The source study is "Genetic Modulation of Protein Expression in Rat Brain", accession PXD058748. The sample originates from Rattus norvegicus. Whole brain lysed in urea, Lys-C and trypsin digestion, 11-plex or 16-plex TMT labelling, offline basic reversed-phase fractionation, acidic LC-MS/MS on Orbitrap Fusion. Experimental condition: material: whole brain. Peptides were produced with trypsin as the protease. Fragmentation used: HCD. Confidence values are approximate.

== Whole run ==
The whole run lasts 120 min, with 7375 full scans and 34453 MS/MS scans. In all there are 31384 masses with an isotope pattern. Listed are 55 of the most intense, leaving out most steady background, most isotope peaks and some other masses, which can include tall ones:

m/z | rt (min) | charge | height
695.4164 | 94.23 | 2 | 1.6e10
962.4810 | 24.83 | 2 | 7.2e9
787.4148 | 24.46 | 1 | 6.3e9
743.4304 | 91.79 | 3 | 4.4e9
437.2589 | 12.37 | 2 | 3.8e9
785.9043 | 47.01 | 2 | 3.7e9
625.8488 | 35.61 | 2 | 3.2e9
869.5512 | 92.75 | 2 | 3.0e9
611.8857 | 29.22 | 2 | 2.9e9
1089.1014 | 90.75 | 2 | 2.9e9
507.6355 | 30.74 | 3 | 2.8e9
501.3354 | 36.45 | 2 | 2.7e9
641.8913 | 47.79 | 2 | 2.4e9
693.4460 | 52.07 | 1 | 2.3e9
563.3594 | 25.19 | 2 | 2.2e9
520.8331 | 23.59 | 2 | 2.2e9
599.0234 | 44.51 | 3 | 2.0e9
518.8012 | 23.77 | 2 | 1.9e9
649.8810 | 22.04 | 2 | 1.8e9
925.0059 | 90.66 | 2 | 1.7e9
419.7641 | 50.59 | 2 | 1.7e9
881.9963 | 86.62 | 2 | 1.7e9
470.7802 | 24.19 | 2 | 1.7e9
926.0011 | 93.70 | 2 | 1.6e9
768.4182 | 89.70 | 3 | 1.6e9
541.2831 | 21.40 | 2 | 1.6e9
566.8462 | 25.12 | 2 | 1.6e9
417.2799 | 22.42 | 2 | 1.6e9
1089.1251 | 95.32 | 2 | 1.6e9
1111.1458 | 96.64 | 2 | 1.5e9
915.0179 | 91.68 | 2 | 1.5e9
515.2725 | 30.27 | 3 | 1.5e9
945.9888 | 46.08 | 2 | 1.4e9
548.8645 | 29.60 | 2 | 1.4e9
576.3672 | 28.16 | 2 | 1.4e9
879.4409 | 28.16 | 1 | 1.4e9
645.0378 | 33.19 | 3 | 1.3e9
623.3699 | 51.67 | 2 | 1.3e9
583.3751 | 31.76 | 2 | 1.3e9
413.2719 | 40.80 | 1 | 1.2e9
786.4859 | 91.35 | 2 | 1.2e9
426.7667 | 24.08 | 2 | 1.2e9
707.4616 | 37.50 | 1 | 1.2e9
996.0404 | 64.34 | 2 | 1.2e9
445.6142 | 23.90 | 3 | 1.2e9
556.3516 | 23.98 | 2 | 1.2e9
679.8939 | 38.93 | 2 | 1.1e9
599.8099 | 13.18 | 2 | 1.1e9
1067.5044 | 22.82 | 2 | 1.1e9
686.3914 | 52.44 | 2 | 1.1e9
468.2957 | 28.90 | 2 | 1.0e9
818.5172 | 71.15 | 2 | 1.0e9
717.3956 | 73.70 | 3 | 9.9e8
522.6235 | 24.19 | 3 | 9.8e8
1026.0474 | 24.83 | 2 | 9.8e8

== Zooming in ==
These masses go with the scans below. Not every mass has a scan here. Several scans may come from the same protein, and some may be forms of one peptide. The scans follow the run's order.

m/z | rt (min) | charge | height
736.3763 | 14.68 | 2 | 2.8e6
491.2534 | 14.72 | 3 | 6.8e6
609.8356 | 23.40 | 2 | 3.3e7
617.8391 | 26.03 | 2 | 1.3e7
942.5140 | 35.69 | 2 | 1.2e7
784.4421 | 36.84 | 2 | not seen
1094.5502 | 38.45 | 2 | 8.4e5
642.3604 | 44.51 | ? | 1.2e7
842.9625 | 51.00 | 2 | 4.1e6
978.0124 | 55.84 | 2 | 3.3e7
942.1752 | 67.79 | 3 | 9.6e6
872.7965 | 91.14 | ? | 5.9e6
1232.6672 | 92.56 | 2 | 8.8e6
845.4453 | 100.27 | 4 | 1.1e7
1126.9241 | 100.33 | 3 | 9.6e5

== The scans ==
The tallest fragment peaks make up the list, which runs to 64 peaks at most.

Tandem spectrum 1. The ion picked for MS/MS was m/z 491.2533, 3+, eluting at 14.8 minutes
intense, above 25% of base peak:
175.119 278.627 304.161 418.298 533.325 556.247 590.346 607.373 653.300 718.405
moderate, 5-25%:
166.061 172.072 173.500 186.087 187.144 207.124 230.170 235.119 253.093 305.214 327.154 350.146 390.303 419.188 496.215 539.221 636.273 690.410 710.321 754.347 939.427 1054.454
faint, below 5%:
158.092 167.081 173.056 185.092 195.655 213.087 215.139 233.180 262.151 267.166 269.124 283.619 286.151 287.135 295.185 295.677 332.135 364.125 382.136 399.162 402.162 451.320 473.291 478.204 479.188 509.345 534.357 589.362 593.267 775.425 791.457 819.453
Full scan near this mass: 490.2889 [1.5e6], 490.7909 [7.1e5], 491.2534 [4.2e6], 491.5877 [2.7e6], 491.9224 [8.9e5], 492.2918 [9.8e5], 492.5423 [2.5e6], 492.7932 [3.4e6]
Candidate: [+304.2071]-LDGQTPHDER
Confidence: 99%
Source protein: SWI/SNF related, matrix associated, actin dependent regulator of chromatin, subfamily a, member 5 (Smarca5, A0A8I5ZQQ5)
What each peak is: y1-17 = 158.092; int(DG) = 173.056; y1 = 175.119; int(GQ) = 186.087; int(PH-28) = 207.124; int(PH) = 235.119; int(HD) = 253.093; y4^2 = 278.627; y2-18 = 286.151; y2-17 = 287.135; y2 = 304.161; whole tag = 305.214; y5^2 = 327.154; int(PHD) = 350.146; int(HDE-18) = 364.125; int(HDE) = 382.136; a1 = 390.303; y3-17 = 402.162; b1 = 418.298; y3 = 419.188; int(PHDE) = 479.188; b2 = 533.325; y4-17 = 539.221; y4 = 556.247; b3 = 590.346; y5-17 = 636.273; y5 = 653.300; a4 = 690.410; b4 = 718.405; y6 = 754.347; a5 = 791.457; b5 = 819.453; y8 = 939.427; y9 = 1054.454

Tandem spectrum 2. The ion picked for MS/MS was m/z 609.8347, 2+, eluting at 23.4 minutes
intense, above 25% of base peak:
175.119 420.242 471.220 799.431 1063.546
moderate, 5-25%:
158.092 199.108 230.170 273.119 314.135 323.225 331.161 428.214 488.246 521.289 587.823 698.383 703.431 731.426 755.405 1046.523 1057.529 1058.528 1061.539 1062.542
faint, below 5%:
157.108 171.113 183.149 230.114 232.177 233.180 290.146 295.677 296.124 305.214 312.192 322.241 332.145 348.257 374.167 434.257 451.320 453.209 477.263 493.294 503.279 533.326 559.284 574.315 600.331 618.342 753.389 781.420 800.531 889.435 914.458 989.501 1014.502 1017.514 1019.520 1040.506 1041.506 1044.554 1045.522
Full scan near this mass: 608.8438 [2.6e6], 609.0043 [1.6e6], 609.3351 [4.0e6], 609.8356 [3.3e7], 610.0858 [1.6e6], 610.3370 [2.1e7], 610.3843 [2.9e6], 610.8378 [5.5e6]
Candidate: [+304.2071]-DTPIPTDR
Confidence: 98%
Source protein: TBC1 domain containing kinase (Tbck, A0ABK0M685)
What each peak is: y1-18 = 157.108; y1-17 = 158.092; int(TP-28) = 171.113; y1 = 175.119; int(TP) = 199.108; y2-17 = 273.119; y2 = 290.146; int(PTD-18) = 296.124; whole tag = 305.214; int(TPI) = 312.192; int(PTD) = 314.135; y3-17 = 374.167; b1 = 420.242; y4-17 = 471.220; y4 = 488.246; a2 = 493.294; b2-18 = 503.279; b2 = 521.289; b3-18 = 600.331; b3 = 618.342; y6 = 698.383; a4 = 703.431; b4 = 731.426; y7-18 = 781.420; y7 = 799.431; b7 = 1044.554

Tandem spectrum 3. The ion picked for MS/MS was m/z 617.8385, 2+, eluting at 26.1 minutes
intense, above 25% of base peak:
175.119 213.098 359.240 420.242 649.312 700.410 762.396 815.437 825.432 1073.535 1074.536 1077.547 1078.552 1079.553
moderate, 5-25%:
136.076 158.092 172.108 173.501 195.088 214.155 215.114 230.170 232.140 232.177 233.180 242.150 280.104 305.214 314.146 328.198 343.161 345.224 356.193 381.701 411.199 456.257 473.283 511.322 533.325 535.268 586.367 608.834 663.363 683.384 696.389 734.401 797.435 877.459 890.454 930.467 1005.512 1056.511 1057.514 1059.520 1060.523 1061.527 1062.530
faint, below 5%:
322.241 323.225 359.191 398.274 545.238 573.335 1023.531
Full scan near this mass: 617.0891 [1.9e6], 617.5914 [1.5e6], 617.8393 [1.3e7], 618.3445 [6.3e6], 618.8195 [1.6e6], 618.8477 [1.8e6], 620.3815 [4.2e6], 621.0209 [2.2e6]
Candidate: [+304.2071]-DDNIQIGR
Confidence: 99%
Source protein: MAM domain-containing glycosylphosphatidylinositol anchor protein 2 (Mdga2, P60756)
What each peak is: y1-17 = 158.092; y1 = 175.119; int(IQ-28) = 214.155; y2-17 = 215.114; y2 = 232.140; int(IQ) = 242.150; whole tag = 305.214; y3-17 = 328.198; int(DNI) = 343.161; y3 = 345.224; int(NIQ) = 356.193; b1 = 420.242; y4-17 = 456.257; y4 = 473.283; b2 = 535.268; y5 = 586.367; prec-18^2 = 608.834; b3 = 649.312; y6-17 = 683.384; y6 = 700.410; a4 = 734.401; b4 = 762.396; y7 = 815.437; b5 = 890.454

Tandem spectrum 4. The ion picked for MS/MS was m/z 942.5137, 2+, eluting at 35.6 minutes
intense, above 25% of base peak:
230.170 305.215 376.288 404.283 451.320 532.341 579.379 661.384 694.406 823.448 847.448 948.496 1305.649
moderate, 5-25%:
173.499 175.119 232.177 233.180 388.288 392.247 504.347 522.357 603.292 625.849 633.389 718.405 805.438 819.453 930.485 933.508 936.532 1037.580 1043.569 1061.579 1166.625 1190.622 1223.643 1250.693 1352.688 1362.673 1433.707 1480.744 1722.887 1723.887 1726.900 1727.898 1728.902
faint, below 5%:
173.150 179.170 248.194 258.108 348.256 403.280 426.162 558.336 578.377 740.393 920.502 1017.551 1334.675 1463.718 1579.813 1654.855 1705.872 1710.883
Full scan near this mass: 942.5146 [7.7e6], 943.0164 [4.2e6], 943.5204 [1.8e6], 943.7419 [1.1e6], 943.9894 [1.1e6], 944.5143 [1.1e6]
Candidate: [+304.2071]-VQEGETIEDGAK[+304.2071]
Confidence: 99%
Source protein: Oxidized purine nucleoside triphosphate hydrolase (Nudt1, P53369)
What each peak is: int(QE) = 258.108; whole tag = 305.215; a1 = 376.288; b1 = 404.283; y1 = 451.320; a2 = 504.347; y2 = 522.357; b2 = 532.341; y3 = 579.379; a3 = 633.389; b3 = 661.384; y4 = 694.406; b4 = 718.405; y5-18 = 805.438; a5 = 819.453; y5 = 823.448; b5 = 847.448; a6 = 920.502; b6-18 = 930.485; prec-18^2 = 933.508; y6 = 936.532; b6 = 948.496; y7 = 1037.580; b7-18 = 1043.569; b7 = 1061.579; y8 = 1166.625; b8 = 1190.622; y9 = 1223.643; b9 = 1305.649; y10-18 = 1334.675; y10 = 1352.688; b10 = 1362.673; b11 = 1433.707; y11-17 = 1463.718; y11 = 1480.744

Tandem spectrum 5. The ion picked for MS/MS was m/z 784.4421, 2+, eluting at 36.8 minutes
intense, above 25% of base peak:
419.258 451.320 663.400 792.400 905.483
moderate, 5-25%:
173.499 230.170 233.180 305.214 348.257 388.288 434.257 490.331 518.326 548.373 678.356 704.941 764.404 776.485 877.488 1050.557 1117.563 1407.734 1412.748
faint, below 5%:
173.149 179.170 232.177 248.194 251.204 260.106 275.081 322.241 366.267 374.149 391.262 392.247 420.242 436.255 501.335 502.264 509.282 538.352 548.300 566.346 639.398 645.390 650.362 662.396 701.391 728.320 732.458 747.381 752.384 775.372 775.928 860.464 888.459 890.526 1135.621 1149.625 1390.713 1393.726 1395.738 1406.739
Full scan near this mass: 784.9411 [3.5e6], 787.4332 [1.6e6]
Candidate: [+304.2071]-NVC[+57.0215]NIPDK[+304.2071]
Confidence: 99%
Source protein: MAM domain-containing glycosylphosphatidylinositol anchor protein 2 (Mdga2, P60756)
What each peak is: int(VC[+57.0215]) = 260.106; int(C[+57.0215]N) = 275.081; whole tag = 305.214; int(VC[+57.0215]N) = 374.149; a1 = 391.262; b1 = 419.258; y1 = 451.320; a2 = 490.331; b2 = 518.326; y2 = 566.346; y3-18 = 645.390; a3 = 650.362; y3 = 663.400; b3 = 678.356; a4 = 764.404; b4-17 = 775.372; prec-17^2 = 775.928; y4 = 776.485; b4 = 792.400; a5 = 877.488; b5-17 = 888.459; y5 = 890.526; b5 = 905.483; y6 = 1050.557; b7 = 1117.563; y7 = 1149.625

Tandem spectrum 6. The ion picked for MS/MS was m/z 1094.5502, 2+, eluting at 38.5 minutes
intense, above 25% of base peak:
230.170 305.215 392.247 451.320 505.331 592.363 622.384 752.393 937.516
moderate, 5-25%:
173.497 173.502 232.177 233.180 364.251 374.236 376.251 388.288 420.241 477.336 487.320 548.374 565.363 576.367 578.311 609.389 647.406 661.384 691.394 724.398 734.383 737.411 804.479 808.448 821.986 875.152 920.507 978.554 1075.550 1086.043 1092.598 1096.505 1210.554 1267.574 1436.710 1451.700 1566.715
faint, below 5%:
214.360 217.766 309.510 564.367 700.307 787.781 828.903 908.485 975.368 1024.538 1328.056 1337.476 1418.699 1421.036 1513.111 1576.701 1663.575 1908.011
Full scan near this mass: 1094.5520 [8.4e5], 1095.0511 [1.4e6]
Candidate: [+304.2071]-SISC[+57.0215]PSC[+57.0215]NGLADGNK[+304.2071]
Confidence: 99%
Source protein: Teneurin transmembrane protein 4 (Tenm4, A0ABK0LJN5)
What each peak is: whole tag = 305.215; a1 = 364.251; b1 = 392.247; y1 = 451.320; a2 = 477.336; b2-18 = 487.320; b2 = 505.331; a3 = 564.367; y2 = 565.363; b3 = 592.363; y3 = 622.384; a4 = 724.398; b4-18 = 734.383; y4 = 737.411; b4 = 752.393; y5 = 808.448; y7 = 978.554; prec-17^2 = 1086.043; y8 = 1092.598; b7 = 1096.505; b8 = 1210.554; b9 = 1267.574; y11-18 = 1418.699; y11 = 1436.710; b11 = 1451.700; b12 = 1566.715

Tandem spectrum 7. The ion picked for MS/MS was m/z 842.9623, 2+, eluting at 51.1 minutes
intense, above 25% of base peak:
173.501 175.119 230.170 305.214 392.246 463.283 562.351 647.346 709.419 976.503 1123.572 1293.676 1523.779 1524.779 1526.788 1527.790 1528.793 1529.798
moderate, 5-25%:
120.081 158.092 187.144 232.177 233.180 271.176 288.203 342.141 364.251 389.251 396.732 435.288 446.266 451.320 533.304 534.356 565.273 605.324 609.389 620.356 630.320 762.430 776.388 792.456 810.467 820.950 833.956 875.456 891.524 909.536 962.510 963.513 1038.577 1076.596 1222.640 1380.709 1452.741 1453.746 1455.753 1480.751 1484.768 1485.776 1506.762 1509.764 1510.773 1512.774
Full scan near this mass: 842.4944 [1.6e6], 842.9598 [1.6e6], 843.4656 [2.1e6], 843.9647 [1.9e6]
Candidate: [+304.2071]-SAVFTVENGSTIR
Confidence: 99%
Source protein: Kynurenine/alpha-aminoadipate aminotransferase, mitochondrial (Aadat, Q64602)
What each peak is: immonium F = 120.081; y1-17 = 158.092; y1 = 175.119; y2-17 = 271.176; y2 = 288.203; whole tag = 305.214; a1 = 364.251; y3 = 389.251; b1 = 392.246; a2 = 435.288; b2 = 463.283; y5 = 533.304; a3 = 534.356; b3 = 562.351; y6-17 = 630.320; y6 = 647.346; b4 = 709.419; y7 = 776.388; b5-18 = 792.456; b5 = 810.467; prec-18^2 = 833.956; y8 = 875.456; b6-18 = 891.524; b6 = 909.536; y9 = 976.503; b7 = 1038.577; y10 = 1123.572; y11 = 1222.640; y12 = 1293.676

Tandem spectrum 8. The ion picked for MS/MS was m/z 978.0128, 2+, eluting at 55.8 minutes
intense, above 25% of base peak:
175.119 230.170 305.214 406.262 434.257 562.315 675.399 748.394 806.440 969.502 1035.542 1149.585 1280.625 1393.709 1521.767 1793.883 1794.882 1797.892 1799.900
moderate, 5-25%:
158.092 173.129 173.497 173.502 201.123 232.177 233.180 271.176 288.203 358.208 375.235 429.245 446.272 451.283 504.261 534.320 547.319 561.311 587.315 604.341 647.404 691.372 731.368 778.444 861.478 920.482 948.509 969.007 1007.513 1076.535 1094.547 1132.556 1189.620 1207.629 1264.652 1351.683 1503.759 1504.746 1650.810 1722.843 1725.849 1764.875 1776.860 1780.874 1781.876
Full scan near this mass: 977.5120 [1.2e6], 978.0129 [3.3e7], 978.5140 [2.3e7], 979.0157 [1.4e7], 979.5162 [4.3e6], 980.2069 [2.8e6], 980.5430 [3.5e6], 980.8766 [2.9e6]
Candidate: [+304.2071]-EQLMNSSLGSGTASLR
Confidence: 99%
Source protein: Disks large homolog 4 (Dlg4, P31016)
What each peak is: y1-17 = 158.092; int(SL-28) = 173.129; y1 = 175.119; int(SL) = 201.123; y2-17 = 271.176; y2 = 288.203; whole tag = 305.214; y3-17 = 358.208; y3 = 375.235; a1 = 406.262; y4-17 = 429.245; b1 = 434.257; y4 = 446.272; a2 = 534.320; y5 = 547.319; b2 = 562.315; y6-17 = 587.315; y6 = 604.341; a3 = 647.404; b3 = 675.399; y7 = 691.372; y8-17 = 731.368; y8 = 748.394; a4 = 778.444; b4 = 806.440; y9 = 861.478; b5 = 920.482; y10 = 948.509; prec-18^2 = 969.007; prec-17^2 = 969.502; b6 = 1007.513; y11 = 1035.542; b7-18 = 1076.535; b7 = 1094.547; y12-17 = 1132.556; y12 = 1149.585; b8-18 = 1189.620; b8 = 1207.629; b9 = 1264.652; y13 = 1280.625; b10 = 1351.683; y14 = 1393.709; y15-18 = 1503.759; y15-17 = 1504.746; y15 = 1521.767; b14-17 = 1650.810

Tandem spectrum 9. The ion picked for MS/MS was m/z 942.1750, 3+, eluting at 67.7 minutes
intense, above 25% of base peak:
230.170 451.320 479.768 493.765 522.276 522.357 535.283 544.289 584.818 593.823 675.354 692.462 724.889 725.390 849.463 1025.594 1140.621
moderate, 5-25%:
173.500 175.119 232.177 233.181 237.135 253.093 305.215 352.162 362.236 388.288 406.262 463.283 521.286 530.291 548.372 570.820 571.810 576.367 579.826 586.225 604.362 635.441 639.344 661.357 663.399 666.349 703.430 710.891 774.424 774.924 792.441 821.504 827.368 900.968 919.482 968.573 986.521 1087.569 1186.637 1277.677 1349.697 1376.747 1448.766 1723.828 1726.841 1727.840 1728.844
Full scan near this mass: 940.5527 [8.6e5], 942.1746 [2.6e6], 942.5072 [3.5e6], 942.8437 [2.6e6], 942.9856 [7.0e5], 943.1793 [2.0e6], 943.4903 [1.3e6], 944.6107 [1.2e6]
Candidate: [+304.2071]-TGISEGHTVYVVHDGFEGLAK[+304.2071]
Confidence: 99%
Source protein: ATP-dependent 6-phosphofructokinase, liver type (Pfkl, P30835)
What each peak is: int(VH) = 237.135; int(HD) = 253.093; whole tag = 305.215; int(VHD) = 352.162; b1 = 406.262; y1 = 451.320; b2 = 463.283; b7^2 = 493.765; y2 = 522.357; b8-18^2 = 535.283; b8^2 = 544.289; a3 = 548.372; y8^2 = 570.820; b3 = 576.367; b9-18^2 = 584.818; b9^2 = 593.823; y3 = 635.441; y9^2 = 639.344; b4 = 663.399; b10-18^2 = 666.349; b10^2 = 675.354; y4 = 692.462; b11^2 = 724.889; b11^2 13C = 725.390; b12^2 = 774.424; b12^2 13C = 774.924; b5 = 792.441; y5 = 821.504; b6 = 849.463; y6 = 968.573; b7 = 986.521; y7 = 1025.594; b8 = 1087.569; y8 = 1140.621; b9 = 1186.637; y9 = 1277.677; b10 = 1349.697; y10 = 1376.747; b11 = 1448.766

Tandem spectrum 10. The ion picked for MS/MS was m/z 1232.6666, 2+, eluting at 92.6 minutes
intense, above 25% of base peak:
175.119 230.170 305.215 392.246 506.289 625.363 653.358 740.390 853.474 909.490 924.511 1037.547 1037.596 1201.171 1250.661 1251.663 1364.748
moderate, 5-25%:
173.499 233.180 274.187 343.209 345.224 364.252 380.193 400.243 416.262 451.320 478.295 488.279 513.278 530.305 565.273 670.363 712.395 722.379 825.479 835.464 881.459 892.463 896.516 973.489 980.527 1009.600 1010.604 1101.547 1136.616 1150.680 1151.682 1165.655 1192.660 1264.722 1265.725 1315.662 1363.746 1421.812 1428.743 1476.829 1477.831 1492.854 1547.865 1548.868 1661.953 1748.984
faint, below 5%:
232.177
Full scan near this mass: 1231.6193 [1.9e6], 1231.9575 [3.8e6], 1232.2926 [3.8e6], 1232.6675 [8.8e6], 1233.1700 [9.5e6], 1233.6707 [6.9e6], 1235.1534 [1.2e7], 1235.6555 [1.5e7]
Candidate: [+304.2071]-SNFSLAILNVGAPAAGM[+15.9949]NAAVR
Confidence: 99%
Source protein: ATP-dependent 6-phosphofructokinase, liver type (Pfkl, P30835)
What each peak is: y1 = 175.119; y2 = 274.187; whole tag = 305.215; y3 = 345.224; a1 = 364.252; b1 = 392.246; y4 = 416.262; a2 = 478.295; b2-18 = 488.279; b2 = 506.289; y5-17 = 513.278; y5 = 530.305; a3 = 625.363; b3 = 653.358; y7-64 = 670.363; a4 = 712.395; b4-18 = 722.379; b4 = 740.390; a5 = 825.479; b5-18 = 835.464; b5 = 853.474; a6 = 896.516; y10-64 = 909.490; b6 = 924.511; y10 = 973.489; y11-64 = 980.527; a7 = 1009.600; y12-64 = 1037.547; b7 = 1037.596; y12 = 1101.547; y13-64 = 1136.616; b8 = 1150.680; b8 13C = 1151.682; y14-64 = 1250.661; y14-64 13C = 1251.663; b9 = 1264.722; b9 13C = 1265.725; y15-64 = 1363.746; y15-64 13C = 1364.748; y16-64 = 1476.829; y16-64 13C = 1477.831; y17-64 = 1547.865; y17-64 13C = 1548.868

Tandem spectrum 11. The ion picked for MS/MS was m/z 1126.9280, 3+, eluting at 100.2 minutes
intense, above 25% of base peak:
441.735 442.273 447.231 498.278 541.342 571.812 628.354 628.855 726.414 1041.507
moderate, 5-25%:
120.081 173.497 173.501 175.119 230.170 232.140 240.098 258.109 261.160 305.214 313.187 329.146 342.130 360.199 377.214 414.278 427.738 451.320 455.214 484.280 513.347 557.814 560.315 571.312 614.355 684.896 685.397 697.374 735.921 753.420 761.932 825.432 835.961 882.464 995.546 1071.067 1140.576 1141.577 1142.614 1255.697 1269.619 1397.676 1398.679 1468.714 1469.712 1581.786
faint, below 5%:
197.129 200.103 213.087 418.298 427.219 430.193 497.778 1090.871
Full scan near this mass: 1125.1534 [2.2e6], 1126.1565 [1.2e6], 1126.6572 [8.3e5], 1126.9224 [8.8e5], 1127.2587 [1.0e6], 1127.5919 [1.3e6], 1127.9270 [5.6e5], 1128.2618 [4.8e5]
Candidate: [+304.2071]-HVPDEIFLLTAEQIAQEVSEQHLSQGR
Confidence: 99%
Source protein: Malic enzyme (Me3, A0A0G2K4C6)
What each peak is: immonium F = 120.081; y1 = 175.119; int(VP) = 197.129; int(AQ) = 200.103; int(PD) = 213.087; y2 = 232.140; int(EQ-18) = 240.098; int(EQ) = 258.109; int(IF) = 261.160; whole tag = 305.214; int(QIA) = 313.187; int(AEQ) = 329.146; int(PDE) = 342.130; y3 = 360.199; b4^2 = 377.214; a1 = 414.278; int(TAEQ) = 430.193; b5^2 = 441.735; b1 = 442.273; y4 = 447.231; int(PDEI) = 455.214; b6^2 = 498.278; a2 = 513.347; b2 = 541.342; y5 = 560.315; b7^2 = 571.812; b8^2 = 628.354; b8^2 13C = 628.855; b9^2 = 684.896; b9^2 13C = 685.397; y6 = 697.374; b10-18^2 = 726.414; b4 = 753.420; b11-18^2 = 761.932; y7 = 825.432; b5 = 882.464; b6 = 995.546; y9 = 1041.507; y10 = 1140.576; b7 = 1142.614; b8 = 1255.697; y11 = 1269.619; y12 = 1397.676; y13 = 1468.714; y13 13C = 1469.712; y14 = 1581.786

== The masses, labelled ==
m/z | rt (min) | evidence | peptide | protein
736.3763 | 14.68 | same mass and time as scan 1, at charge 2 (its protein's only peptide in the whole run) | [+304.2071]-LDGQTPHDER | Smarca5 (rests on one peptide)
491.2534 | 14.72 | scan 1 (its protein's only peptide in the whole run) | [+304.2071]-LDGQTPHDER | Smarca5 (rests on one peptide)
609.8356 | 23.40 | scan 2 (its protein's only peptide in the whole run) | [+304.2071]-DTPIPTDR | Tbck (rests on one peptide)
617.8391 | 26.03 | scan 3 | [+304.2071]-DDNIQIGR | Mdga2
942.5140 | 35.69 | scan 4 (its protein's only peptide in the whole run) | [+304.2071]-VQEGETIEDGAK[+304.2071] | Nudt1 (rests on one peptide)
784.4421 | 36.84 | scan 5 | [+304.2071]-NVC[+57.0215]NIPDK[+304.2071] | Mdga2
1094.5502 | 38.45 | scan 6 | [+304.2071]-SISC[+57.0215]PSC[+57.0215]NGLADGNK[+304.2071] | Tenm4
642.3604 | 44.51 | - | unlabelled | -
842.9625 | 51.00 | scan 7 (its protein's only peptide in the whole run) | [+304.2071]-SAVFTVENGSTIR | Aadat (rests on one peptide)
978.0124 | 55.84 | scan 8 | [+304.2071]-EQLMNSSLGSGTASLR | Dlg4
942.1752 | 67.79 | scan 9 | [+304.2071]-TGISEGHTVYVVHDGFEGLAK[+304.2071] | Pfkl
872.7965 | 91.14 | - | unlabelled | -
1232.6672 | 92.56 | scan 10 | [+304.2071]-SNFSLAILNVGAPAAGM[+15.9949]NAAVR | Pfkl
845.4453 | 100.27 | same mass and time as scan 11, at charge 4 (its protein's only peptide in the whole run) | [+304.2071]-HVPDEIFLLTAEQIAQEVSEQHLSQGR | Me3 (rests on one peptide)
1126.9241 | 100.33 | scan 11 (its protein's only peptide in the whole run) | [+304.2071]-HVPDEIFLLTAEQIAQEVSEQHLSQGR | Me3 (rests on one peptide)

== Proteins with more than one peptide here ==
- Scans 3 and 5: 2 peptides of MAM domain-containing glycosylphosphatidylinositol anchor protein 2 (Mdga2, P60756). These scans cover residues 222-229 and 346-353 of its 949 residues.
- Scans 9 and 10: 2 peptides of ATP-dependent 6-phosphofructokinase, liver type (Pfkl, P30835). These scans cover residues 398-419 and 424-444 of its 780 residues.